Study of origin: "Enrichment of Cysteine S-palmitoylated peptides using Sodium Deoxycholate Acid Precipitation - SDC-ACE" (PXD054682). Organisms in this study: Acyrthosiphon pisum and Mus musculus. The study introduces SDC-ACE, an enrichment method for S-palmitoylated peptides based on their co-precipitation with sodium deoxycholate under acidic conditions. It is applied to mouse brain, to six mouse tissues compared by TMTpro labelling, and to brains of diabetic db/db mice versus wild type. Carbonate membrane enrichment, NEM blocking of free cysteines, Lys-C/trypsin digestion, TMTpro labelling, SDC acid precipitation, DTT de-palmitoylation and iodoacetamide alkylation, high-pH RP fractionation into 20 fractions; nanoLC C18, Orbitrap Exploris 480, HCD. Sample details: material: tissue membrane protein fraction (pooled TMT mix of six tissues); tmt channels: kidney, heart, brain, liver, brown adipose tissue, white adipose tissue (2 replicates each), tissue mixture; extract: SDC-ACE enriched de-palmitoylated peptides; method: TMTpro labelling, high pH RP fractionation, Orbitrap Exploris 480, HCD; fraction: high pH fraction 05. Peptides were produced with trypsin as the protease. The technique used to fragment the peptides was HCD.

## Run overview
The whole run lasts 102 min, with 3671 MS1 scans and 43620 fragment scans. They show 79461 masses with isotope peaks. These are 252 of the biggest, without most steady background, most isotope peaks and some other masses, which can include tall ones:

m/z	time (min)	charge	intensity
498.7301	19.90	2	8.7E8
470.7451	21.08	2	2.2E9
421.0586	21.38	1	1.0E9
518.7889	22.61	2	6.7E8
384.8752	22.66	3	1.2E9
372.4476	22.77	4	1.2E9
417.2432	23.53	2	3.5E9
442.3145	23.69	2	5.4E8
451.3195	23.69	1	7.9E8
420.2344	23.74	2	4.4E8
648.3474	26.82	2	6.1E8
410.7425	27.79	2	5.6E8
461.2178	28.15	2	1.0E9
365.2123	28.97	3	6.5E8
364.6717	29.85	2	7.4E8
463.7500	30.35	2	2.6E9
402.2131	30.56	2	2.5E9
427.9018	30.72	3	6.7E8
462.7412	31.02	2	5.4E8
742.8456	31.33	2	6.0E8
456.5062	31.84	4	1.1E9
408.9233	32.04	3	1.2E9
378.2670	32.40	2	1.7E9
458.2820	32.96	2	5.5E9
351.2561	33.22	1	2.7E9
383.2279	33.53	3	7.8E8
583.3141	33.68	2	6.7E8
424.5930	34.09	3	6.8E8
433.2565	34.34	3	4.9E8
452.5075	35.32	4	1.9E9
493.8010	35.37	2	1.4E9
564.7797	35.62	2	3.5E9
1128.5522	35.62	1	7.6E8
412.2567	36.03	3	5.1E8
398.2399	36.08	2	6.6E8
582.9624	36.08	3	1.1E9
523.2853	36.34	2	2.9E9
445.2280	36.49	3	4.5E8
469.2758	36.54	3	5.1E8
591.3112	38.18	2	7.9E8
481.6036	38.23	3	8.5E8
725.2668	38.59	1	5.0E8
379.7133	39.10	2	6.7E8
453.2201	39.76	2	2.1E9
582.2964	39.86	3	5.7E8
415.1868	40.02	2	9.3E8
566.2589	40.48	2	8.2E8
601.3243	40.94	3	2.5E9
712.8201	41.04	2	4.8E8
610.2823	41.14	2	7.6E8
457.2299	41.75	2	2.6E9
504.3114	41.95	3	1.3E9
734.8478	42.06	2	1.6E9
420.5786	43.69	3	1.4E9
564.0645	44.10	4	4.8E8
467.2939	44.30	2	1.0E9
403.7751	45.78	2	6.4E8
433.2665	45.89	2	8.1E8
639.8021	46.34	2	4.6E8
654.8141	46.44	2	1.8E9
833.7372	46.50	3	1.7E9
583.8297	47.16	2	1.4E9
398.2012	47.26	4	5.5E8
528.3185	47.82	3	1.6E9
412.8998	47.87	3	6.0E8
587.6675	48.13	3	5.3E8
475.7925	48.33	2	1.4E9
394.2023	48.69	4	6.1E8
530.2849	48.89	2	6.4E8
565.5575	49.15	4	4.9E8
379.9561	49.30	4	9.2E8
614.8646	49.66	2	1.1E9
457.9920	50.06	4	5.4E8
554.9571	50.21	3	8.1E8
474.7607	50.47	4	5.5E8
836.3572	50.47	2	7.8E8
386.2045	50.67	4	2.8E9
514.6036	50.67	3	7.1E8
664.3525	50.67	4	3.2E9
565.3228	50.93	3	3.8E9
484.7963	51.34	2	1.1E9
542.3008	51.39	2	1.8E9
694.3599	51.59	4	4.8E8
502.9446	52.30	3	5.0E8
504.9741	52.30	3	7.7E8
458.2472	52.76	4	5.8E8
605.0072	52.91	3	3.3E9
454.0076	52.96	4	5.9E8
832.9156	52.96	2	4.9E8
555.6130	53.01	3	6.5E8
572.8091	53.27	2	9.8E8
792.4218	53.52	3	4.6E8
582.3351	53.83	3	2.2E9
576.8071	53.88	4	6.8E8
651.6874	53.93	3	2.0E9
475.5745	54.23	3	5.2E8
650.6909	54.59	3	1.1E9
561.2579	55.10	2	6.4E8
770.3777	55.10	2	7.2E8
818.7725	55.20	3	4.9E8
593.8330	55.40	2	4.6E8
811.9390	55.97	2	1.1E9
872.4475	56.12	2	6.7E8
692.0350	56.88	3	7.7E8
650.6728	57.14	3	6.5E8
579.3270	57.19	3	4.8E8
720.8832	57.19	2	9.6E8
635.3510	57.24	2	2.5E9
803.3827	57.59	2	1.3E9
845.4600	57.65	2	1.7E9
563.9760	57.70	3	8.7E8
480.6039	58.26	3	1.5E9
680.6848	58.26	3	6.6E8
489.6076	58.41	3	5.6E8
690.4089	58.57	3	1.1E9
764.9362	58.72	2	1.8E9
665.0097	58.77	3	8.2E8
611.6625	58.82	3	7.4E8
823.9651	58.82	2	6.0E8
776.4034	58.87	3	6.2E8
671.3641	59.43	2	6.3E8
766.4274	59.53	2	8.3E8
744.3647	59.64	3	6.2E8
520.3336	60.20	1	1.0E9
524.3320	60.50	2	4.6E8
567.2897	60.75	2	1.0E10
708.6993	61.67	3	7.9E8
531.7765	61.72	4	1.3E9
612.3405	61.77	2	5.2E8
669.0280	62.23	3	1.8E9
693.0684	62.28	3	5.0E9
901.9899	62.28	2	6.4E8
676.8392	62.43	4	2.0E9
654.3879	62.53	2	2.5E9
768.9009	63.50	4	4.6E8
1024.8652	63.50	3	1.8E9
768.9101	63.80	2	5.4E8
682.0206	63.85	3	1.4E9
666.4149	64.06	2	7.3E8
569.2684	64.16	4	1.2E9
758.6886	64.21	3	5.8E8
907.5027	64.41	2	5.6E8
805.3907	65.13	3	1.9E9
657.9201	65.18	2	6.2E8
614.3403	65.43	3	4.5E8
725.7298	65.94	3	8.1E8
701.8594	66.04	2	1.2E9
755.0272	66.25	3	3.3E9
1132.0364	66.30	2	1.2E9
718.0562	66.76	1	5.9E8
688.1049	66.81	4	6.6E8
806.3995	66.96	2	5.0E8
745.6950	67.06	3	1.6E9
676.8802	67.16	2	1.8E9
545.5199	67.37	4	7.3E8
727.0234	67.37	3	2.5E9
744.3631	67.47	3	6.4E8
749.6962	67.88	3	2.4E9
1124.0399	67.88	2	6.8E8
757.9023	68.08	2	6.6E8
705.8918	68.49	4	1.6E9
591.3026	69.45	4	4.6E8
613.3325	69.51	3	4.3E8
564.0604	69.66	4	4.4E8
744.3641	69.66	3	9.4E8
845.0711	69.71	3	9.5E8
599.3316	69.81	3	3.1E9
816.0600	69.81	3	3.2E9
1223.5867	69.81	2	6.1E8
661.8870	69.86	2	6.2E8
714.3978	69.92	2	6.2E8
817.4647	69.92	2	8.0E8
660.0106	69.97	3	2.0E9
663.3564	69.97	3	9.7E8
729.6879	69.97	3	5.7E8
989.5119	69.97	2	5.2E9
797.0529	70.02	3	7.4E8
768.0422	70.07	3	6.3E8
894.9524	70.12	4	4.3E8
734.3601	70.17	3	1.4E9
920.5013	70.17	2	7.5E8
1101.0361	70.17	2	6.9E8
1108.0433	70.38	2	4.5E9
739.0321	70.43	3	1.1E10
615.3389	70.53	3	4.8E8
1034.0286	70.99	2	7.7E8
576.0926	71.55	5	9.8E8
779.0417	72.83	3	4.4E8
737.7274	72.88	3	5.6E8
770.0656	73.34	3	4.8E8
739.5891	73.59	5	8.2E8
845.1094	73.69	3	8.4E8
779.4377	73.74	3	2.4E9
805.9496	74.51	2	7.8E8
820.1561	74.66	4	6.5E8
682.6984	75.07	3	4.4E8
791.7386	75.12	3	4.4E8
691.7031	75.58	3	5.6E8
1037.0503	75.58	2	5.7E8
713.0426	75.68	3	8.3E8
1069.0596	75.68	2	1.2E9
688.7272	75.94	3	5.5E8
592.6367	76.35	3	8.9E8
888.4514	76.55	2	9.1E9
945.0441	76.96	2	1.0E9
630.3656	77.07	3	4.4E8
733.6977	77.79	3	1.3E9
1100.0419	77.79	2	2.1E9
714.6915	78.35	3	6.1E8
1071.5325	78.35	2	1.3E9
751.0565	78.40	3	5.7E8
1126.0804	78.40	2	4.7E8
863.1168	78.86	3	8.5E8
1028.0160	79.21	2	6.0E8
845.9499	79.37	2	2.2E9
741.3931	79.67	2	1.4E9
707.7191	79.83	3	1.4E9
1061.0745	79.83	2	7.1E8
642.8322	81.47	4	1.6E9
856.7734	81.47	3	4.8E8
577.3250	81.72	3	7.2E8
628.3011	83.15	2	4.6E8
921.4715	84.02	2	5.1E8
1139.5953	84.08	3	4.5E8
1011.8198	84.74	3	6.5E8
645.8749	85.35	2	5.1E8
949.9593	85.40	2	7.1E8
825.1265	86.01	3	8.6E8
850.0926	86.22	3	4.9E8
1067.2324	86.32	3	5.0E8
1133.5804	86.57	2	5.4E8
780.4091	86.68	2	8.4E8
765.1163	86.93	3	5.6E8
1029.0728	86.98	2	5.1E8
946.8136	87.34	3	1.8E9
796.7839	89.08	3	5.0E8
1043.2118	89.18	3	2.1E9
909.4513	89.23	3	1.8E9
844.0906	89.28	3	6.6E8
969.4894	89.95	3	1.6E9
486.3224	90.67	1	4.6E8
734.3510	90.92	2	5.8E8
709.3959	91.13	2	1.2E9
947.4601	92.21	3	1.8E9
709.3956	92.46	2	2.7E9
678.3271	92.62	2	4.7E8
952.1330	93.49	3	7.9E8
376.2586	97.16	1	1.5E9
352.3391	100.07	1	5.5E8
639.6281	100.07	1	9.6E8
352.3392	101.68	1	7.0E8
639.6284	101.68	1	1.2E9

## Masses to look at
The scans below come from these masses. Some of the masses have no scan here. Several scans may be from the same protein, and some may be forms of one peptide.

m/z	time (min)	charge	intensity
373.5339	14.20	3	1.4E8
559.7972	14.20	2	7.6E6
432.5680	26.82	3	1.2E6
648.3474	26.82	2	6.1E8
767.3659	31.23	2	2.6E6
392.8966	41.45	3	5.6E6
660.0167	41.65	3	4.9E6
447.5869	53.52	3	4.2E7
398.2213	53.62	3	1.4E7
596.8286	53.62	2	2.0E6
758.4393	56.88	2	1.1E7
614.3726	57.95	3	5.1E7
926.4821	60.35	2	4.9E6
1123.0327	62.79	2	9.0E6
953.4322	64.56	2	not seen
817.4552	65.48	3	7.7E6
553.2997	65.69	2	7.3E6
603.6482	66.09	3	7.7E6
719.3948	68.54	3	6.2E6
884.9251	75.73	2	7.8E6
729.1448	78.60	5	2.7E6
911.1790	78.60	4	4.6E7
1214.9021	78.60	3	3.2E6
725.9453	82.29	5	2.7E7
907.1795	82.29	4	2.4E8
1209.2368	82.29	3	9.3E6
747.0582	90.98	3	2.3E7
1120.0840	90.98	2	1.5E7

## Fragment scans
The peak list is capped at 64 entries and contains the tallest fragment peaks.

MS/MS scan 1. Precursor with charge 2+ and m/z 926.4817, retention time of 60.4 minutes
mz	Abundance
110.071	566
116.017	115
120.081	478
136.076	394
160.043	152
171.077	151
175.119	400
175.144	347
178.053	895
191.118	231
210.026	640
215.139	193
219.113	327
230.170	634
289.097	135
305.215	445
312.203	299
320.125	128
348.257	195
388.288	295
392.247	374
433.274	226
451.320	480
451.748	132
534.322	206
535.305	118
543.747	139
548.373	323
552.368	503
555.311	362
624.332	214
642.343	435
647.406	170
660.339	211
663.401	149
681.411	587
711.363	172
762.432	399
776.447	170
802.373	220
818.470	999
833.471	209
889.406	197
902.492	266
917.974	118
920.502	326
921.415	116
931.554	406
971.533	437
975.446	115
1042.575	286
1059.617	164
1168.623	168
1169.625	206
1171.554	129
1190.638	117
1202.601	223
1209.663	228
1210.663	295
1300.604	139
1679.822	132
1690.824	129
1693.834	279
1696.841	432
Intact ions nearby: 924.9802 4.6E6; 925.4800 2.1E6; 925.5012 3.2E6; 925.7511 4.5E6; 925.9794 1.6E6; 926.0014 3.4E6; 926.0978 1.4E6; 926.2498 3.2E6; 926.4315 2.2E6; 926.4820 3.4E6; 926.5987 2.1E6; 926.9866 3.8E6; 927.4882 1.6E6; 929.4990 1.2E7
Matches:
- AFVDSC(+57.02)LQLHETK(+304.21), 0.99
From: Long-chain specific acyl-CoA dehydrogenase, mitochondrial (Acadl, P51174)
Ions assigned:
y1: 451.320
y2: 552.368
y3: 681.411
y4: 818.470
y5: 931.554
y6: 1059.617
b2: 219.113
b8: 921.415
b10: 1171.554
b11: 1300.604
y3-H2O: 663.401
a2: 191.118
p-NH3 2+: 917.974
Imm-H: 110.071
Imm-F: 120.081
cleaved tag: 305.215

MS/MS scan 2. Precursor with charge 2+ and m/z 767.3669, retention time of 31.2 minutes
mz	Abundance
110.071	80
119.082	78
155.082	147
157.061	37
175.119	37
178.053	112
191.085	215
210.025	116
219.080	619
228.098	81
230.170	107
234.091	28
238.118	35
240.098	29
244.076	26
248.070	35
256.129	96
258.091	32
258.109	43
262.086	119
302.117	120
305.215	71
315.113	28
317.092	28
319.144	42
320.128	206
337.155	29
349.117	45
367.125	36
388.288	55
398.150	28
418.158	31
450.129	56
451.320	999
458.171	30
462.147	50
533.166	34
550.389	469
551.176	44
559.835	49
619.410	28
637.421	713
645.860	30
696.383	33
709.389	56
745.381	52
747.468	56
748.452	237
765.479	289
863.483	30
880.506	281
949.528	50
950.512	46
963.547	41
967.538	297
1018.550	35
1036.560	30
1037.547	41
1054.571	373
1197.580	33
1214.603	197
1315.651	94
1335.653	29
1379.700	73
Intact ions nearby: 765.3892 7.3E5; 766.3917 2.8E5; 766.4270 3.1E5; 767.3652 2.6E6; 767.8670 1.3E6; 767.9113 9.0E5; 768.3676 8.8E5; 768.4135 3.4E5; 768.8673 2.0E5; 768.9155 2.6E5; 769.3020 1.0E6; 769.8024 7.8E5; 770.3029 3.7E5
Matches:
- M(+15.99)ATC(+57.02)SSDQSVK(+304.21), 0.99
From: Nucleoporin SEH1 (Seh1l, Q8R2U0)
Ions assigned:
y1: 451.320
y2: 550.389
y3: 637.421
y4: 765.479
y5: 880.506
y6: 967.538
y7: 1054.571
y8: 1214.603
y9: 1315.651
b2: 219.080
b3: 320.128
y3-H2O: 619.410
y4-H2O: 747.468
y4-NH3: 748.452
y5-NH3: 863.483
y6-H2O: 949.528
y6-NH3: 950.512
y7-H2O: 1036.560
y7-NH3: 1037.547
y8-NH3: 1197.580
b2-CH4SO: 155.082
b3-CH4SO: 256.129
b3-H2O: 302.117
b4-H2O: 462.147
a2: 191.085
internal TC(+57.02)-CO: 234.091
internal TC(+57.02)-H2O: 244.076
internal C(+57.02)S: 248.070
internal TC(+57.02): 262.086
internal TC(+57.02)S: 349.117
internal SSDQ: 418.158
internal C(+57.02)SSD: 450.129
cleaved tag: 305.215

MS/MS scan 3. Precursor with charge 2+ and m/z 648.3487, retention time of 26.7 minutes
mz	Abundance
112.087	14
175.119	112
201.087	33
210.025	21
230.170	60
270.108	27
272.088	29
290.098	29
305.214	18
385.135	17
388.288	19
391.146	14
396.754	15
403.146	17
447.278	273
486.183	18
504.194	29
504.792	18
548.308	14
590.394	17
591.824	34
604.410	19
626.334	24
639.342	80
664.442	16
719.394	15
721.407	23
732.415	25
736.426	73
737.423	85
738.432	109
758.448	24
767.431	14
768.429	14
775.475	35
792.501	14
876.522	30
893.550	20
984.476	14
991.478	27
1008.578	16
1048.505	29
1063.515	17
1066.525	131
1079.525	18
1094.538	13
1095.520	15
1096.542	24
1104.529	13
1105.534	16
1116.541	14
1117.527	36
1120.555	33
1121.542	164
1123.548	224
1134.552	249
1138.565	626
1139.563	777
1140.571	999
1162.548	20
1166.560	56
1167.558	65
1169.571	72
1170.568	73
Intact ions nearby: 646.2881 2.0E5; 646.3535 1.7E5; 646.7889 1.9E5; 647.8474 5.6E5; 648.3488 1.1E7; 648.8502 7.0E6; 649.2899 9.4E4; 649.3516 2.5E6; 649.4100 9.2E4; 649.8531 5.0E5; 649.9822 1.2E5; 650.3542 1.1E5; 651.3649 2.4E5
Matches:
- (+42.01)-ASSDTQGK(+304.21)R, 0.99
From: Kynurenine 3-monooxygenase (Kmo, Q91WN4)
Ions assigned:
y1: 175.119
y3: 664.442
y4: 792.501
y4 2+: 396.754
y5: 893.550
y5 2+: 447.278
y6: 1008.578
y6 2+: 504.792
y7 2+: 548.308
y8 2+: 591.824
b2: 201.087
b4: 403.146
b5: 504.194
y2-NH3: 590.394
y4-NH3: 775.475
y5-NH3: 876.522
b3-H2O: 270.108
b4-H2O: 385.135
b5-H2O: 486.183
p-H2O 2+: 639.342
Imm-R-NH3: 112.087
cleaved tag: 305.214

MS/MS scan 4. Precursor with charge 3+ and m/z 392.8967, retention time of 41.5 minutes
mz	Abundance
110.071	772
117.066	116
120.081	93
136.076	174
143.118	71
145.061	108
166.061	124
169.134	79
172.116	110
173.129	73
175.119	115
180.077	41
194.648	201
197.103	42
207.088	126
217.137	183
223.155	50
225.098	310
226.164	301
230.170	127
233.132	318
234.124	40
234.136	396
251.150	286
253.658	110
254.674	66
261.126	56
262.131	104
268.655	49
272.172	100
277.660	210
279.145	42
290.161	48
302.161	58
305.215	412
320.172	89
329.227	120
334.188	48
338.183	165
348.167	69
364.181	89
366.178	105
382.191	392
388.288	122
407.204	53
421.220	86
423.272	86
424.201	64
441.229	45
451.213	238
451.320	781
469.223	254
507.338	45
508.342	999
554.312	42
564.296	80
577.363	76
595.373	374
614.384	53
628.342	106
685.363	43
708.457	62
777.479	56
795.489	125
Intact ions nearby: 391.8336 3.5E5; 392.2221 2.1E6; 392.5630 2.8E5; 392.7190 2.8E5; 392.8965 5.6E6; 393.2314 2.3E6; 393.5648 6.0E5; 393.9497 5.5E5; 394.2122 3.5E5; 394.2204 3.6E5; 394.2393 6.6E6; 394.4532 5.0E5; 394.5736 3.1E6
Matches:
- MIHSLSGK(+304.21), 0.99
From: Kynurenine 3-monooxygenase (Kmo, Q91WN4)
Ions assigned:
y1: 451.320
y1 2+: 226.164
y2: 508.342
y2 2+: 254.674
y3: 595.373
y4: 708.457
y5: 795.489
b3: 382.191
b4: 469.223
y3-H2O: 577.363
y5-H2O: 777.479
b3-H2O: 364.181
b4-H2O: 451.213
b5-H2O: 564.296
a2: 217.137
a4: 441.229
internal SG-CO: 117.066
internal SG: 145.061
internal HS-CO: 197.103
internal HS-H2O: 207.088
internal IH-CO: 223.155
internal HS: 225.098
internal IH: 251.150
internal IHS-H2O: 320.172
internal IHS: 338.183
Imm-H: 110.071
cleaved tag: 305.215

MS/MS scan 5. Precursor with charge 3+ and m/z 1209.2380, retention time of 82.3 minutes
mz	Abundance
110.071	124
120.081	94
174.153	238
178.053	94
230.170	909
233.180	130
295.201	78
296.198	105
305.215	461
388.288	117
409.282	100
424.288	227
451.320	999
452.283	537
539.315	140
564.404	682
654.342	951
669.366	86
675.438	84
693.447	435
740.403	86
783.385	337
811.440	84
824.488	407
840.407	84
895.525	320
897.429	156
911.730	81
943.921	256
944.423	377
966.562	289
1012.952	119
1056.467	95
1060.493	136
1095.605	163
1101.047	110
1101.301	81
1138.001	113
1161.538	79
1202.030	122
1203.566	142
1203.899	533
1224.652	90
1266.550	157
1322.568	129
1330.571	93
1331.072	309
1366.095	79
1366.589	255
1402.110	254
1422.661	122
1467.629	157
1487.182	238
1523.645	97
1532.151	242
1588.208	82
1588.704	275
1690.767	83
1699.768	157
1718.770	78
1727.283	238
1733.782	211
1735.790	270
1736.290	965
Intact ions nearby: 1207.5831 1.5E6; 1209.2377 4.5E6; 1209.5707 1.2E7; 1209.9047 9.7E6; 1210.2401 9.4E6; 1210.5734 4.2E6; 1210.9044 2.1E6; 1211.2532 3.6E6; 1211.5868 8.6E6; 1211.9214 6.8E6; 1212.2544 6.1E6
Matches:
- (+304.21)-FSDEGGYTC(+57.02)FFRDHSYQEEAAMELK(+304.21), 0.99
From: Myelin-oligodendrocyte glycoprotein (Mog, Q61885)
Ions assigned:
y1: 451.320
y2: 564.404
y3: 693.447
y4: 824.488
y5: 895.525
y6: 966.562
y7: 1095.605
y8: 1224.652
b1: 452.283
b2: 539.315
b3: 654.342
b4: 783.385
b5: 840.407
b6: 897.429
b7: 1060.493
b8: 1161.538
b13 2+: 943.921
b19 2+: 1330.571
b20 2+: 1366.095
y3-H2O: 675.438
a1: 424.288
p-NH3 3+: 1203.566
Imm-H: 110.071
Imm-F: 120.081
cleaved tag: 305.215
b13 2+ isotope: 944.423
p-NH3 3+ isotope: 1203.899

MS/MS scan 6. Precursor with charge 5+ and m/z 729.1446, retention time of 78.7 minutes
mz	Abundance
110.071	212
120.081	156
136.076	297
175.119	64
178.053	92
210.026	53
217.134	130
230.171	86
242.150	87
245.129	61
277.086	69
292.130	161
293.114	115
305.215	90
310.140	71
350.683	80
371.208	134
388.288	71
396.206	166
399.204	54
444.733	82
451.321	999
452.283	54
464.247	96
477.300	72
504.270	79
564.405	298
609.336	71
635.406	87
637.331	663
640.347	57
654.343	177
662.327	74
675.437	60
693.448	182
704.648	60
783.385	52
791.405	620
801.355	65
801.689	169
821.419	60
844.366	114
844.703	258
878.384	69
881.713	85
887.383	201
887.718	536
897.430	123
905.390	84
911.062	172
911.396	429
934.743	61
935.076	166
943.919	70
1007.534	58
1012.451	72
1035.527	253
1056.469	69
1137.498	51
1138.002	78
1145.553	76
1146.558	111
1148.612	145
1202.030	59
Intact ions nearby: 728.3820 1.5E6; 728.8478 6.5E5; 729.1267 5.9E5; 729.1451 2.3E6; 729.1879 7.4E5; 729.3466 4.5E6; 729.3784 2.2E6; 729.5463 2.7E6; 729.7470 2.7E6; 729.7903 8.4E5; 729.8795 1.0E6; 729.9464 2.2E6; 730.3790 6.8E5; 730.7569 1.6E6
Against scan 5, the neutral mass is about 15.99 Da heavier. The peaks in common include scan 5's b1, b3, b4, b6, b13 2+, y1, y2 and y3.
Matches:
- (+304.21)-FSDEGGYTC(+57.02)FFRDHSYQEEAAM(+15.99)ELK(+304.21), 0.99
From: Myelin-oligodendrocyte glycoprotein (Mog, Q61885)
Ions assigned:
y1: 451.321
y2: 564.405
y3: 693.448
b1: 452.283
b3: 654.343
b4: 783.385
b6: 897.430
b13 2+: 943.919
b14 2+: 1012.451
b16 2+: 1137.498
b17 3+: 801.355
b18 3+: 844.366
b19 3+: 887.383
b20 3+: 911.062
b21 3+: 934.743
y3-H2O: 675.437
Imm-H: 110.071
Imm-F: 120.081
Imm-Y: 136.076
cleaved tag: 305.215
b17 3+ isotope: 801.689
b18 3+ isotope: 844.703
b19 3+ isotope: 887.718
b20 3+ isotope: 911.396
b21 3+ isotope: 935.076
b16 2+ isotope: 1138.002

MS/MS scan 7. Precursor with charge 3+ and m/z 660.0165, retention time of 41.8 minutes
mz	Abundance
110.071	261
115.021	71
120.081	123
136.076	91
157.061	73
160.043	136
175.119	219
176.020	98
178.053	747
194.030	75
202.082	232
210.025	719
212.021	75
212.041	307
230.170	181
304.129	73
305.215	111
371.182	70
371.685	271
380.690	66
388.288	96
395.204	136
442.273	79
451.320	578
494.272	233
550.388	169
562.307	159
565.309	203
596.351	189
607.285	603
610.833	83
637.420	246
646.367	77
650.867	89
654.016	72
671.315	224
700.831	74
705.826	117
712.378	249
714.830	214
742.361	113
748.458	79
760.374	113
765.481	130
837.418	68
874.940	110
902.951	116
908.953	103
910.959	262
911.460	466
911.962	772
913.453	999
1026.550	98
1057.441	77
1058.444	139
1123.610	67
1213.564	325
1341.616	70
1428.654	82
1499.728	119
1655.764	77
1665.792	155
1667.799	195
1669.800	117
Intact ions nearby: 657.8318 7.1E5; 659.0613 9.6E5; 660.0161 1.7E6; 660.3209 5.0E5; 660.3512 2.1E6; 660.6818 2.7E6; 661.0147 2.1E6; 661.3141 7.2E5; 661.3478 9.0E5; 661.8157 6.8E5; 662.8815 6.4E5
Against scan 2, the neutral mass is about 444.31 Da heavier. Recurring here: scan 2's y1, y2, y3 and y4.
Matches:
- (+304.21)-RMATC(+57.02)SSDQSVK(+304.21), 0.90
From: Nucleoporin SEH1 (Seh1l, Q8R2U0)
Ions assigned:
y1: 451.320
y2: 550.388
y3: 637.420
y4: 765.481
b8: 1213.564
b8 2+: 607.285
b9: 1341.616
b9 2+: 671.315
b10: 1428.654
b10 2+: 714.830
y4-NH3: 748.458
y11-H2O: 1499.728
b3-NH3: 646.367
b10-H2O 2+: 705.826
p-H2O 3+: 654.016
cleaved tag: 305.215

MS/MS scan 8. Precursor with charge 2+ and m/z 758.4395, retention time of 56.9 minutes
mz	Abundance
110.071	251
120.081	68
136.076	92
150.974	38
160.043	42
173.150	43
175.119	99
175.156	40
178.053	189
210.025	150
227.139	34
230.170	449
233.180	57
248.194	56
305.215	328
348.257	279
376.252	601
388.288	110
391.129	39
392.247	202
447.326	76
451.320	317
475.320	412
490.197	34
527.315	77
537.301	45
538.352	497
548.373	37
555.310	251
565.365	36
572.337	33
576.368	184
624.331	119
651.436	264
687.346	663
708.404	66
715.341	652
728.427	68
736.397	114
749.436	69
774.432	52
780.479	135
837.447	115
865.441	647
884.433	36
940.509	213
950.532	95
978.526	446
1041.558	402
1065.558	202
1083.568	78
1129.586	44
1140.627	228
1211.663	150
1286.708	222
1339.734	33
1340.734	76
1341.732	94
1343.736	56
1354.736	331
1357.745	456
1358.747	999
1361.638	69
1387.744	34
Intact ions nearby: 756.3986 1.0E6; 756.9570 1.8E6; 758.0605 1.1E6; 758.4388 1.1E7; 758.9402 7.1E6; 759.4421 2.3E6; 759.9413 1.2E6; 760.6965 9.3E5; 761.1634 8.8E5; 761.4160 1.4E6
Matches:
- (+304.21)-AVTC(+57.02)EISK(+304.21), 0.99
From: Tapasin-related protein (Tapbpl, Q8VD31)
Ions assigned:
y1: 451.320
y2: 538.352
y3: 651.436
y4: 780.479
y5: 940.509
y6: 1041.558
y7: 1140.627
b1: 376.252
b2: 475.320
b3: 576.368
b4: 736.397
b5: 865.441
b6: 978.526
b7: 1065.558
a1: 348.257
a2: 447.326
a3: 548.373
a4: 708.404
a5: 837.447
a6: 950.532
p-H2O 2+: 749.436
internal TC(+57.02)E: 391.129
internal VTC(+57.02)E: 490.197
cleaved tag: 305.215

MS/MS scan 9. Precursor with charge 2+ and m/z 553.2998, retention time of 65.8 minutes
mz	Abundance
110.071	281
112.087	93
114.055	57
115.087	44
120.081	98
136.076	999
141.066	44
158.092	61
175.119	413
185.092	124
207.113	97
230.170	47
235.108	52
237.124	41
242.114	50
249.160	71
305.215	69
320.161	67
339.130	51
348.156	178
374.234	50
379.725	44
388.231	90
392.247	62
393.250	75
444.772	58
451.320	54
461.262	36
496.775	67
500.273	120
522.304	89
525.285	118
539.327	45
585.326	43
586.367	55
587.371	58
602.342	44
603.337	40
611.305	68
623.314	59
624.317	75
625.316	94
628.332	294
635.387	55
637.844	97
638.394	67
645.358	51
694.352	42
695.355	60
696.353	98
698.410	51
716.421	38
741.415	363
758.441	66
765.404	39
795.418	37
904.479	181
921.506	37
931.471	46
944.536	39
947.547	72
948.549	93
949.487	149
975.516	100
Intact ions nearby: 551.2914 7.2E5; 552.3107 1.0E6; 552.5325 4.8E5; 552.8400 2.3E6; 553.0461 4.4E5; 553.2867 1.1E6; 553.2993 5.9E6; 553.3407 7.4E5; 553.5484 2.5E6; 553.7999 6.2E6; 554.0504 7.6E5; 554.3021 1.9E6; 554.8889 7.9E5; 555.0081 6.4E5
Matches:
- (+42.01)-AAYLQWRR, 0.99
From: Vacuolar protein sorting-associated protein 11 homolog (Vps11, Q91W86)
Ions assigned:
y1: 175.119
y4: 645.358
y5: 758.441
y5 2+: 379.725
y6: 921.506
y6 2+: 461.262
y7 2+: 496.775
b1: 114.055
b2: 185.092
b3: 348.156
b7: 931.471
y1-NH3: 158.092
y3-NH3: 500.273
y4-NH3: 628.332
y5-NH3: 741.415
y6-NH3: 904.479
y7-NH3: 975.516
a3: 320.161
internal AY-CO: 207.113
internal AY: 235.108
Imm-R-NH3: 112.087
Imm-Y: 136.076

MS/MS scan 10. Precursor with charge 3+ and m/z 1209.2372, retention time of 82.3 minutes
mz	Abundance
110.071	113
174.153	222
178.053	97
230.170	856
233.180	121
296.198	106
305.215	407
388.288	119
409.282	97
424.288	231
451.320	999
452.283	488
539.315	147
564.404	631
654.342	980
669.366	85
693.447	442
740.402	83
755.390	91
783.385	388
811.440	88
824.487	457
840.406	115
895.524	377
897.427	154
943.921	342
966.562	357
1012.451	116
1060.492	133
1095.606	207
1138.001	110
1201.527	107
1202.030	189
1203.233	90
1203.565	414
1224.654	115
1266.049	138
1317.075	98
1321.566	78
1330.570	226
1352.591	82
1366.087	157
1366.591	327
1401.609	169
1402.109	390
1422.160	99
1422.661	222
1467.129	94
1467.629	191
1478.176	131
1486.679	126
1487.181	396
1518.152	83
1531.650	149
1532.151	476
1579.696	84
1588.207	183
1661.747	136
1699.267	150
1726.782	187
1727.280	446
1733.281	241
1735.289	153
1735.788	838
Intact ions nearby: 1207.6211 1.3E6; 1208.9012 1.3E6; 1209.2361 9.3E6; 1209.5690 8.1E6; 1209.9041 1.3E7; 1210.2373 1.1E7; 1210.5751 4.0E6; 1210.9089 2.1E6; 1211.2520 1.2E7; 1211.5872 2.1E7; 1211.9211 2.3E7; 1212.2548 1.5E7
The same precursor as scan 5 and at about the same time. Recurring here: that scan's y1, y2, y3, y4, y5, y6, y7 and y8.
Matches:
- (+304.21)-FSDEGGYTC(+57.02)FFRDHSYQEEAAMELK(+304.21), 0.99
From: Myelin-oligodendrocyte glycoprotein (Mog, Q61885)
Ions assigned:
y1: 451.320
y2: 564.404
y3: 693.447
y4: 824.487
y5: 895.524
y6: 966.562
y7: 1095.606
y8: 1224.654
y21 2+: 1422.160
y22 2+: 1486.679
b1: 452.283
b2: 539.315
b3: 654.342
b4: 783.385
b5: 840.406
b6: 897.427
b7: 1060.492
b9: 1321.566
b13 2+: 943.921
b14 2+: 1012.451
b17 2+: 1201.527
b18 2+: 1266.049
b19 2+: 1330.570
b20 2+: 1366.087
b21 2+: 1401.609
b22 2+: 1467.129
b23 2+: 1531.650
y22-NH3 2+: 1478.176
a1: 424.288
a4: 755.390
p-H2O 3+: 1203.233
p-NH3 3+: 1203.565
Imm-H: 110.071
cleaved tag: 305.215
b17 2+ isotope: 1202.030
b20 2+ isotope: 1366.591
b21 2+ isotope: 1402.109
y21 2+ isotope: 1422.661
b22 2+ isotope: 1467.629
y22 2+ isotope: 1487.181
b23 2+ isotope: 1532.151

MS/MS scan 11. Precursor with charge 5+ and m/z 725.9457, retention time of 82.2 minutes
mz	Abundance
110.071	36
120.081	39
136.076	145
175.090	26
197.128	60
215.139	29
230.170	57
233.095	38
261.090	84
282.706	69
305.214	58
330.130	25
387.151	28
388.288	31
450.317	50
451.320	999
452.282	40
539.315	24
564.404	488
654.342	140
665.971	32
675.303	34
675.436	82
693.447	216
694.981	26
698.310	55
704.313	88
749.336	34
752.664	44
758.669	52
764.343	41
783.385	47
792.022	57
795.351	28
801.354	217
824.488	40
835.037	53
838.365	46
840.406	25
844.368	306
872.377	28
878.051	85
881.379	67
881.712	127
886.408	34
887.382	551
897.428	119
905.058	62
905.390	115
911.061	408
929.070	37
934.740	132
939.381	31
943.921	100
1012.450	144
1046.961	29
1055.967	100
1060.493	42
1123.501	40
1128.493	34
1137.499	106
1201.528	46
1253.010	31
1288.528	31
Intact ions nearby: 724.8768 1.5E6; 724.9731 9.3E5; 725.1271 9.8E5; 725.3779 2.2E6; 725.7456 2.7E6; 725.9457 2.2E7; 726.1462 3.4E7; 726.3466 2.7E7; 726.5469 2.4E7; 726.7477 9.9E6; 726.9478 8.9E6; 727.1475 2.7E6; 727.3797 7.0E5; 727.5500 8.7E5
The same neutral mass as scan 5, in a different charge state and at about the same time. Recurring here: that scan's b5, b6, b7, b13 2+, y1, y2, y3 and y4.
Matches:
- (+304.21)-FSDEGGYTC(+57.02)FFRDHSYQEEAAMELK(+304.21), 0.99
From: Myelin-oligodendrocyte glycoprotein (Mog, Q61885)
Ions assigned:
y1: 451.320
y2: 564.404
y2 2+: 282.706
y3: 693.447
y4: 824.488
b1: 452.282
b2: 539.315
b3: 654.342
b4: 783.385
b5: 840.406
b6: 897.428
b7: 1060.493
b12 2+: 886.408
b13 2+: 943.921
b14 2+: 1012.450
b14 3+: 675.303
b15 2+: 1055.967
b15 3+: 704.313
b16 2+: 1137.499
b16 3+: 758.669
b17 2+: 1201.528
b17 3+: 801.354
b18 3+: 844.368
b19 3+: 887.382
b20 3+: 911.061
b21 3+: 934.740
y3-H2O: 675.436
b15-H2O 2+: 1046.961
b16-H2O 2+: 1128.493
internal ME-CO: 233.095
internal ME: 261.090
internal EEA: 330.130
internal QEE: 387.151
Imm-H: 110.071
Imm-F: 120.081
Imm-Y: 136.076
cleaved tag: 305.214

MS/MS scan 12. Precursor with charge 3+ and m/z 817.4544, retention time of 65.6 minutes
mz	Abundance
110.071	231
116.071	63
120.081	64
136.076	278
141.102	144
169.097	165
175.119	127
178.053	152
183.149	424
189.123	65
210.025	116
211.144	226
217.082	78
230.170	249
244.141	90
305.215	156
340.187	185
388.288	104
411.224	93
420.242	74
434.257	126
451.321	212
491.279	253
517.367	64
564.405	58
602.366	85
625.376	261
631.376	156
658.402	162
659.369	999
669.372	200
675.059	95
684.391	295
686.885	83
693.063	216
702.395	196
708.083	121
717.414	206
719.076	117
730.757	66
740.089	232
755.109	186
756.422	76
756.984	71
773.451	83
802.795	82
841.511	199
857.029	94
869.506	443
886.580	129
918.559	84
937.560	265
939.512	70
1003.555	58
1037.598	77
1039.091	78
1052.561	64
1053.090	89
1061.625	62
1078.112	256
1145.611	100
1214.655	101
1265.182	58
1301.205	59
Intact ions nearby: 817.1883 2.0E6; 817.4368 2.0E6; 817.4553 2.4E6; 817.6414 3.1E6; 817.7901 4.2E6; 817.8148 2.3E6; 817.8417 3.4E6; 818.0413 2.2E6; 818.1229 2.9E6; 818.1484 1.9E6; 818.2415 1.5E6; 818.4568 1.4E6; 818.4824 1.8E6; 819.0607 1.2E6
Matches:
- (+304.21)-DYLEK(+304.21)DC(+57.02)PEQLK(+304.21), 0.90
From: Hereditary hemochromatosis protein homolog (Hfe, P70387)
Ions assigned:
y1: 451.321
y2: 564.405
y5: 918.559
b1: 420.242
b6 2+: 686.885
Imm-Y: 136.076
cleaved tag: 305.215

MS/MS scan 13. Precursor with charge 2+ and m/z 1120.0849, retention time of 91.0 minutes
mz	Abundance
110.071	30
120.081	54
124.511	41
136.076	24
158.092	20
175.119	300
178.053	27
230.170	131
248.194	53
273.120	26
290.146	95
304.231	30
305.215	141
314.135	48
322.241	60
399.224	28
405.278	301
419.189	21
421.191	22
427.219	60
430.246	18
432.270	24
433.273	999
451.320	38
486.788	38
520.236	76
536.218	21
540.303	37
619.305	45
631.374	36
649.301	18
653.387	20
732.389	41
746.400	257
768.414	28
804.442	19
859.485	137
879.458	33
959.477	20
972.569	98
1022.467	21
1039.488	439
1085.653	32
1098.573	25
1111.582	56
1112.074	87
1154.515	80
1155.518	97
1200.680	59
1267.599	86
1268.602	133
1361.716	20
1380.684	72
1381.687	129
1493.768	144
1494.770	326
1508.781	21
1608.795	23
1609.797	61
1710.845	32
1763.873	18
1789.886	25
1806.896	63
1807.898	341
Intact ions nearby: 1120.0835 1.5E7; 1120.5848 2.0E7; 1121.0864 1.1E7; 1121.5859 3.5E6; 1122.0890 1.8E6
Matches:
- (+304.21)-QPTDIILDC(+57.02)FLVTEDR, 0.99
From: Tapasin-related protein (Tapbpl, Q8VD31)
Ions assigned:
y1: 175.119
y2: 290.146
y3: 419.189
y4: 520.236
y5: 619.305
y6: 732.389
y7: 879.458
y8: 1039.488
y9: 1154.515
y10: 1267.599
y11: 1380.684
y12: 1493.768
y13: 1608.795
y15: 1806.896
b1: 433.273
b3: 631.374
b4: 746.400
b5: 859.485
b6: 972.569
b7: 1085.653
b8: 1200.680
y1-NH3: 158.092
y2-NH3: 273.120
y8-NH3: 1022.467
a1: 405.278
internal PTD: 314.135
internal C(+57.02)FL: 421.191
internal PTDI: 427.219
internal LDC(+57.02)F: 536.218
internal PTDII: 540.303
internal PTDIIL: 653.387
Imm-F: 120.081
cleaved tag: 305.215
y9 isotope: 1155.518
y10 isotope: 1268.602

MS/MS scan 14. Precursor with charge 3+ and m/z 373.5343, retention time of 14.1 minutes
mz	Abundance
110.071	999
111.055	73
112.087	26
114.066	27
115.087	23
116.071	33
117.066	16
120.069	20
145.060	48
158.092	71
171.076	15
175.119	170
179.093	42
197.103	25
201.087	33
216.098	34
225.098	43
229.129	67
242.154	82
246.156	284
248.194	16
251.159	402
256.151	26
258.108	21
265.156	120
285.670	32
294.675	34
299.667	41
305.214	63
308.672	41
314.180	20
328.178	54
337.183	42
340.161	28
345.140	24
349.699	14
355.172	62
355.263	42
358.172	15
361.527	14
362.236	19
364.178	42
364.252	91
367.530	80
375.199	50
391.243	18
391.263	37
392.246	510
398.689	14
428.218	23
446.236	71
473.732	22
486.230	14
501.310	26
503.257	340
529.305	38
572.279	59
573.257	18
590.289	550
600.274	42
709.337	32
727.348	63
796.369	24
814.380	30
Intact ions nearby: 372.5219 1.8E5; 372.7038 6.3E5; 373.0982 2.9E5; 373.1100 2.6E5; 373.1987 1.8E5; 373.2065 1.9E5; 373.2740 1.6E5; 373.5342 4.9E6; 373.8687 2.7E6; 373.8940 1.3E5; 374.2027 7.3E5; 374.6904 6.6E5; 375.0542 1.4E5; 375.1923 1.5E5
Matches:
- (+304.21)-SHSGAEAR, 0.99
From: Long-chain specific acyl-CoA dehydrogenase, mitochondrial (Acadl, P51174)
Ions assigned:
y1: 175.119
y2: 246.156
y3: 375.199
y4: 446.236
y5: 503.257
y6: 590.289
y7: 727.348
y7 2+: 364.178
b1: 392.246
b2: 529.305
b2 2+: 265.156
b3 2+: 308.672
b4 2+: 337.183
y1-NH3: 158.092
y2-NH3: 229.129
y3-NH3: 358.172
y5-NH3: 486.230
y6-H2O: 572.279
y6-NH3: 573.257
y7-H2O: 709.337
y7-H2O 2+: 355.172
b2-H2O 2+: 256.151
b3-H2O 2+: 299.667
b4-H2O 2+: 328.178
a1: 364.252
a2: 501.310
p-H2O 3+: 367.530
internal SG-CO: 117.066
internal SG: 145.060
internal HS-CO: 197.103
internal AE: 201.087
internal SGA: 216.098
internal HS: 225.098
internal GAE: 258.108
internal SGAE: 345.140
Imm-H: 110.071
Imm-R-NH3: 112.087
cleaved tag: 305.214

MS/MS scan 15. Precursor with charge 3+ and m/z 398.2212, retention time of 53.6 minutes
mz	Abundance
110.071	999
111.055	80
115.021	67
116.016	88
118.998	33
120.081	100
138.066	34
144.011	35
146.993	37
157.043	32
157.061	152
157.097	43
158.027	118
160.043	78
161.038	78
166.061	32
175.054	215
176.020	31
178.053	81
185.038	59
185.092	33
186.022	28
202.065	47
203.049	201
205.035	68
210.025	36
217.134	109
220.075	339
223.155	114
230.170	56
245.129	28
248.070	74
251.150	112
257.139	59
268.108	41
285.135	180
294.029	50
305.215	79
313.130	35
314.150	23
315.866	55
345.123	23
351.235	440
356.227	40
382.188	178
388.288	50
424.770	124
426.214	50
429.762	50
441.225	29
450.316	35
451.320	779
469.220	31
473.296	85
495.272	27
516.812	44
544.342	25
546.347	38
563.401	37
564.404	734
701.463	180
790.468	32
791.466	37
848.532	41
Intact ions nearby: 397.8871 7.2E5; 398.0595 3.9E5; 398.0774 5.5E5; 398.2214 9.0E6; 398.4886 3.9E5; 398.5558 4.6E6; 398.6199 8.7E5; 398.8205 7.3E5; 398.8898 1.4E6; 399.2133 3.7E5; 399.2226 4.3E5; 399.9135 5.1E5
Matches:
- C(+57.02)SPFHLK(+304.21), 0.99
From: Kynurenine 3-monooxygenase (Kmo, Q91WN4)
Ions assigned:
y1: 451.320
y2: 564.404
y3: 701.463
y3 2+: 351.235
y4: 848.532
y4 2+: 424.770
y5 2+: 473.296
y5 3+: 315.866
y6 2+: 516.812
b2: 248.070
b3: 345.123
a2: 220.075
internal SP-CO: 157.097
internal SP: 185.092
internal PF-CO: 217.134
internal HL-CO: 223.155
internal PF: 245.129
internal HL: 251.150
internal FH-CO: 257.139
internal FH: 285.135
internal PFH: 382.188
internal SPFH: 469.220
internal PFHL: 495.272
Imm-H: 110.071
Imm-F: 120.081
cleaved tag: 305.215

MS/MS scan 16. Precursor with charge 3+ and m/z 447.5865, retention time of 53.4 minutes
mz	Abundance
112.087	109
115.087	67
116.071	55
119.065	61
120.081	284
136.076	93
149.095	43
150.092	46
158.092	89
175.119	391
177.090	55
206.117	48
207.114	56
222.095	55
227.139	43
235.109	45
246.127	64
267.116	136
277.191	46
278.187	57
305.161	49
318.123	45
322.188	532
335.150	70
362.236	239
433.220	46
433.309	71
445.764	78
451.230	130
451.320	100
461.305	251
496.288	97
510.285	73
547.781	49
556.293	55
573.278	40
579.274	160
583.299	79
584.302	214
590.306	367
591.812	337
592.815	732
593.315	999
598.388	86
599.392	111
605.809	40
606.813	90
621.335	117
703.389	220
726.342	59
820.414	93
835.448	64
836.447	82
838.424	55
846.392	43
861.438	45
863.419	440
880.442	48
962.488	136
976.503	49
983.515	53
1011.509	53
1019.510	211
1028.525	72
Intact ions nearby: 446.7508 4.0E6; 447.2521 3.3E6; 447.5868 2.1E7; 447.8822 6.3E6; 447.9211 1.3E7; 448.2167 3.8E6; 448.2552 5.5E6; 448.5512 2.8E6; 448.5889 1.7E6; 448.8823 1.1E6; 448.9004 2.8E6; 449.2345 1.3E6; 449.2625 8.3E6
Matches:
- (+304.21)-GVC(+57.02)IREFR, 0.99
From: N-acetylaspartate synthetase (Nat8l, Q3UGX3)
Ions assigned:
y1: 175.119
y2: 322.188
y3: 451.230
y6: 880.442
b1: 362.236
b2: 461.305
b3: 621.335
b5 2+: 445.764
b6 2+: 510.285
y1-NH3: 158.092
y2-NH3: 305.161
y3-H2O: 433.220
y4-NH3: 590.306
y5-NH3: 703.389
y6-NH3: 863.419
y7-NH3: 962.488
a2: 433.309
Imm-R-NH3: 112.087
Imm-F: 120.081

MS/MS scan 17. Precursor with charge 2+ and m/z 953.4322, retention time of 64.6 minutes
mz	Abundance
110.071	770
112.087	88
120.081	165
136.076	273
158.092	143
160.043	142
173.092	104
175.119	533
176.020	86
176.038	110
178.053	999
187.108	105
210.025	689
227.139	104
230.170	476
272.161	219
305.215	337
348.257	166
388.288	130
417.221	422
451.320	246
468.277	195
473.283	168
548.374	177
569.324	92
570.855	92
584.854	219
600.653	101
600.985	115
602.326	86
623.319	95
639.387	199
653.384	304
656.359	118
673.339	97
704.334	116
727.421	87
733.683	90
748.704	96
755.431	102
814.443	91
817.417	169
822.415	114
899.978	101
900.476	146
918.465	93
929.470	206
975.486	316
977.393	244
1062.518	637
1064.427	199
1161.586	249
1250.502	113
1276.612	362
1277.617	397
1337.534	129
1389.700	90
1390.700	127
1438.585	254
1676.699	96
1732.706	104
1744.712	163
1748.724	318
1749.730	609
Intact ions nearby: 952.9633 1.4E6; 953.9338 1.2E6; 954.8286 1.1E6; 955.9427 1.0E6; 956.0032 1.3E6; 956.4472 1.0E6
Matches:
- (+304.21)-YTSWSPMGC(+57.02)DANGR, 0.99
From: General transcription factor 3C polypeptide 4 (Gtf3c4, Q8BMQ2)
Ions assigned:
y1: 175.119
y4: 417.221
y9: 977.393
y10: 1064.427
y11: 1250.502
y12: 1337.534
y13: 1438.585
b1: 468.277
b2: 569.324
b3: 656.359
b5: 929.470
y1-NH3: 158.092
Imm-R-NH3: 112.087
Imm-Y: 136.076
cleaved tag: 305.215

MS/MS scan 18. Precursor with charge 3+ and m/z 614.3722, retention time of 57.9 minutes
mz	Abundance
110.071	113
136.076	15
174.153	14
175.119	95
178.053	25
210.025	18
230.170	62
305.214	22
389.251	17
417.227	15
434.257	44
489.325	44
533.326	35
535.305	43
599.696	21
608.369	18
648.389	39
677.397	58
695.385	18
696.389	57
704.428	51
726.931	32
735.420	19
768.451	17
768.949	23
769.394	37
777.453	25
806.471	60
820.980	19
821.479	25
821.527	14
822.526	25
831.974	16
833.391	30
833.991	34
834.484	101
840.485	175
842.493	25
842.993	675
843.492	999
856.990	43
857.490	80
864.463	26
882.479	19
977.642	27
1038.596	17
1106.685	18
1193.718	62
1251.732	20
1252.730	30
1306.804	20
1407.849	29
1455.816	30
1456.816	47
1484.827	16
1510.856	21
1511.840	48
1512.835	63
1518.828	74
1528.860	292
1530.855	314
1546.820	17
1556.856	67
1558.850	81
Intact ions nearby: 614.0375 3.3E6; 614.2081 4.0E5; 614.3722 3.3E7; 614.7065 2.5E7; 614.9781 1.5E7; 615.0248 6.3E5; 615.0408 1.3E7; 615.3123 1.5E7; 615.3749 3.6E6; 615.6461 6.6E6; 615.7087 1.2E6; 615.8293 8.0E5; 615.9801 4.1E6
Matches:
- (+304.21)-ETISEGK(+304.21)VTLR, 0.99
From: Myelin-oligodendrocyte glycoprotein (Mog, Q61885)
Ions assigned:
y1: 175.119
y3: 389.251
y6: 977.642
y6 2+: 489.325
y7: 1106.685
y8: 1193.718
y9: 1306.804
y10: 1407.849
y10 2+: 704.428
b1: 434.257
b2: 535.305
b3: 648.389
b4: 735.420
b5: 864.463
b7 2+: 677.397
b8 2+: 726.931
b9 2+: 777.453
b10 2+: 833.991
b9-H2O 2+: 768.451
p-H2O 3+: 608.369
cleaved tag: 305.214
b9-H2O 2+ isotope: 768.949

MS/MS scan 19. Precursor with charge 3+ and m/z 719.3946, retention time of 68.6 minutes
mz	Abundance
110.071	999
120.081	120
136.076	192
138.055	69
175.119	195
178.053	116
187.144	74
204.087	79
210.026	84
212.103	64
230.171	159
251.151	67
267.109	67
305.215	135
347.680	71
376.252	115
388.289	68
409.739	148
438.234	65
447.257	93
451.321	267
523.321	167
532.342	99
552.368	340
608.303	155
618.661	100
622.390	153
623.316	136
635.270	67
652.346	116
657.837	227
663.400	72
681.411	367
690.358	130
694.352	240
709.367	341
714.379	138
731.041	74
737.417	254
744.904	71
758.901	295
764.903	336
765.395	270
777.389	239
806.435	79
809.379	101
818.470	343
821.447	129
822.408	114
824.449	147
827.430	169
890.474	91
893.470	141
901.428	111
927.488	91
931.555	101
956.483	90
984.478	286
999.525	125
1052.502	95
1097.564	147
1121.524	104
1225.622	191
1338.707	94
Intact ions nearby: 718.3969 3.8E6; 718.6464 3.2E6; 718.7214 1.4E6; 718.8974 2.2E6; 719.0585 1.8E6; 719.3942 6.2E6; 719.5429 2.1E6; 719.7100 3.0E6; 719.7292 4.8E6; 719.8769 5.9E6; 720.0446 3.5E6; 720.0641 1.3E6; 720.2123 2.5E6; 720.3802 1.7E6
Relative to scan 1, this peptide measures about 304.21 Da heavier. Recurring here: that scan's y1, y2, y3, y4 and y5. Shifted by that mass: that scan's b2 to 523.321, b8 to 1225.622.
Matches:
- (+304.21)-AFVDSC(+57.02)LQLHETK(+304.21), 0.99
From: Long-chain specific acyl-CoA dehydrogenase, mitochondrial (Acadl, P51174)
Ions assigned:
y1: 451.321
y2: 552.368
y3: 681.411
y4: 818.470
y4 2+: 409.739
y5: 931.555
b1: 376.252
b2: 523.321
b3: 622.390
b4: 737.417
b5: 824.449
b6: 984.478
b7: 1097.564
b8: 1225.622
b9: 1338.707
y3-H2O: 663.400
b5-H2O: 806.435
a6: 956.483
internal LH: 251.151
internal HE: 267.109
Imm-H: 110.071
Imm-F: 120.081
cleaved tag: 305.215

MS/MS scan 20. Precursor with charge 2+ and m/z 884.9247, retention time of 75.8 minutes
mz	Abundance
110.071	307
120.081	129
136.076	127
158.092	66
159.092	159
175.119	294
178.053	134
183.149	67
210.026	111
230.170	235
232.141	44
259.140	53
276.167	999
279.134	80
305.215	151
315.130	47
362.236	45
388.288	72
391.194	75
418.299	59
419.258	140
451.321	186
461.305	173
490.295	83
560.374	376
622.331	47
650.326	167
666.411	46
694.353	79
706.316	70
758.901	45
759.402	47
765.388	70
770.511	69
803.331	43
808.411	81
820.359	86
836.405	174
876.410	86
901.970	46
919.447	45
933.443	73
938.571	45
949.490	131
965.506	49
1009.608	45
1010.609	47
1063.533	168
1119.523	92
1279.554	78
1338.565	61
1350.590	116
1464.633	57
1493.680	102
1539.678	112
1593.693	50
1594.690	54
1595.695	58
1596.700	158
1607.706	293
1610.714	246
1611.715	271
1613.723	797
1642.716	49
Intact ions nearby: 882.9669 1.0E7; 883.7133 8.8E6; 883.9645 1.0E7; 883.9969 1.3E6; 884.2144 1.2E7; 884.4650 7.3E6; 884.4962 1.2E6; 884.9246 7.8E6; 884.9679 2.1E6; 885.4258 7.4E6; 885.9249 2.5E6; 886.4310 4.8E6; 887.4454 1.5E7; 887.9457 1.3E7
Matches:
- (+304.21)-NAC(+57.02)WLNWEDTR, 0.99
From: Adhesion G protein-coupled receptor F5 (Adgrf5, G5E8Q8)
Ions assigned:
y1: 175.119
y2: 276.167
y3: 391.194
y5: 706.316
y6: 820.359
y7: 933.443
y8: 1119.523
y9: 1279.554
y10: 1350.590
b1: 419.258
b2: 490.295
b3: 650.326
b4: 836.405
b5: 949.490
b6: 1063.533
b9: 1493.680
y1-NH3: 158.092
y2-NH3: 259.140
y6-NH3: 803.331
a3: 622.331
a4: 808.411
p-NH3 2+: 876.410
Imm-W: 159.092
cleaved tag: 305.215

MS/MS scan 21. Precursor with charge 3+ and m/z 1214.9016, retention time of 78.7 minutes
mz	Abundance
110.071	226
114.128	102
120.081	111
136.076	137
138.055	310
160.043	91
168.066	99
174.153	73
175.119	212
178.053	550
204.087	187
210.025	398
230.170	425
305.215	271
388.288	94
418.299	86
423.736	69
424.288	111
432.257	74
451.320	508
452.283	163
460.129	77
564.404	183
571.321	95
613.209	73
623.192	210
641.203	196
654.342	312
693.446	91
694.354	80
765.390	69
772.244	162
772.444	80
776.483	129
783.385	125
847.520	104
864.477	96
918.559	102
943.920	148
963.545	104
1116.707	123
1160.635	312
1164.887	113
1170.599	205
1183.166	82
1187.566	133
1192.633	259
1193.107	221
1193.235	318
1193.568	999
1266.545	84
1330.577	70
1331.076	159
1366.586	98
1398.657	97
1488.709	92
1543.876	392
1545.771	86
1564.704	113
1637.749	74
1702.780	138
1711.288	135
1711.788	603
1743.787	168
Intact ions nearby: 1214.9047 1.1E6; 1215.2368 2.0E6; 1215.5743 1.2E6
Matches:
- (+304.21)-FSDEGGYTC(+57.02)FFRDHSYQEEAAM(+15.99)ELK(+304.21) at M+1, 0.85
- (+304.21)-FSDEGGYTC(+57.02)FFRDHSYQ(+0.98)EEAAM(+15.99)ELK(+304.21), 0.05
Either deamidation, or the instrument picked a heavier isotope.
From: Myelin-oligodendrocyte glycoprotein (Mog, Q61885)
Ions assigned, assuming the first:
y1: 451.320
y2: 564.404
y3: 693.446
b1: 452.283
b3: 654.342
b4: 783.385
b13 2+: 943.920
b19 2+: 1330.577
y4-CH4SO: 776.483
y5-CH4SO: 847.520
y6-CH4SO: 918.559
a1: 424.288
p-CH4SO 3+: 1193.235
Imm-H: 110.071
Imm-F: 120.081
Imm-Y: 136.076
cleaved tag: 305.215
p-CH4SO 3+ isotope: 1193.568
b19 2+ isotope: 1331.076

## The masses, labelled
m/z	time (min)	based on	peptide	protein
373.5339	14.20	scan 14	(+304.21)-SHSGAEAR	Acadl
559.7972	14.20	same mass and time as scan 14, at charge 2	(+304.21)-SHSGAEAR	Acadl
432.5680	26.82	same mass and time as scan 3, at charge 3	(+42.01)-ASSDTQGK(+304.21)R	Kmo
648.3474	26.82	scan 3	(+42.01)-ASSDTQGK(+304.21)R	Kmo
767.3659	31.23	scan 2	M(+15.99)ATC(+57.02)SSDQSVK(+304.21)	Seh1l
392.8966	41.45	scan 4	MIHSLSGK(+304.21)	Kmo
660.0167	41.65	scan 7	(+304.21)-RMATC(+57.02)SSDQSVK(+304.21)	Seh1l
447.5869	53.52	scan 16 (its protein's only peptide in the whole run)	(+304.21)-GVC(+57.02)IREFR	Nat8l (rests on one peptide)
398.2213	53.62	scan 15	C(+57.02)SPFHLK(+304.21)	Kmo
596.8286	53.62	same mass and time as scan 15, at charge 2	C(+57.02)SPFHLK(+304.21)	Kmo
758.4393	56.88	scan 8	(+304.21)-AVTC(+57.02)EISK(+304.21)	Tapbpl
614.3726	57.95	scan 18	(+304.21)-ETISEGK(+304.21)VTLR	Mog
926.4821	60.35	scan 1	AFVDSC(+57.02)LQLHETK(+304.21)	Acadl
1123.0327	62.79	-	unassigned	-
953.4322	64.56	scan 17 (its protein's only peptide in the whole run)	(+304.21)-YTSWSPMGC(+57.02)DANGR	Gtf3c4 (rests on one peptide)
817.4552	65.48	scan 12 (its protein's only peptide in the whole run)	(+304.21)-DYLEK(+304.21)DC(+57.02)PEQLK(+304.21)	Hfe (rests on one peptide)
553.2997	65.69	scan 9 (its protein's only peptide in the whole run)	(+42.01)-AAYLQWRR	Vps11 (rests on one peptide)
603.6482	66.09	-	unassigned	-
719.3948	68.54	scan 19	(+304.21)-AFVDSC(+57.02)LQLHETK(+304.21)	Acadl
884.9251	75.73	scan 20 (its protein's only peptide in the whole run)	(+304.21)-NAC(+57.02)WLNWEDTR	Adgrf5 (rests on one peptide)
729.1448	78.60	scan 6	(+304.21)-FSDEGGYTC(+57.02)FFRDHSYQEEAAM(+15.99)ELK(+304.21)	Mog
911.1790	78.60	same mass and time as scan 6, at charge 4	(+304.21)-FSDEGGYTC(+57.02)FFRDHSYQEEAAM(+15.99)ELK(+304.21)	Mog
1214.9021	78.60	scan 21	(+304.21)-FSDEGGYTC(+57.02)FFRDHSYQEEAAM(+15.99)ELK(+304.21) at M+1	Mog
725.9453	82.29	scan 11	(+304.21)-FSDEGGYTC(+57.02)FFRDHSYQEEAAMELK(+304.21)	Mog
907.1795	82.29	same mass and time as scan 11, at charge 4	(+304.21)-FSDEGGYTC(+57.02)FFRDHSYQEEAAMELK(+304.21)	Mog
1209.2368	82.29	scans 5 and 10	(+304.21)-FSDEGGYTC(+57.02)FFRDHSYQEEAAMELK(+304.21)	Mog
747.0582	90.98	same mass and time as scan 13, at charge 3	(+304.21)-QPTDIILDC(+57.02)FLVTEDR	Tapbpl
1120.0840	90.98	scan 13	(+304.21)-QPTDIILDC(+57.02)FLVTEDR	Tapbpl

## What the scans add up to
- Scans 1, 14 and 19: 2 peptides of Long-chain specific acyl-CoA dehydrogenase, mitochondrial (Acadl, P51174). These scans cover residues 28-35 and 346-358 of its 430 residues.
- Scans 2 and 7: 2 peptides of Nucleoporin SEH1 (Seh1l, Q8R2U0). These scans cover residues 26-37 of its 360 residues.
- Scans 3, 4 and 15: 3 peptides of Kynurenine 3-monooxygenase (Kmo, Q91WN4). These scans cover residues 2-10, 86-93 and 290-296 of its 479 residues.
- Scans 5, 6, 10, 11, 18 and 21: 2 peptides of Myelin-oligodendrocyte glycoprotein (Mog, Q61885). These scans cover residues 102-112 and 118-142 of its 246 residues.
- Scans 8 and 13: 2 peptides of Tapasin-related protein (Tapbpl, Q8VD31). These scans cover residues 35-50 and 123-130 of its 451 residues.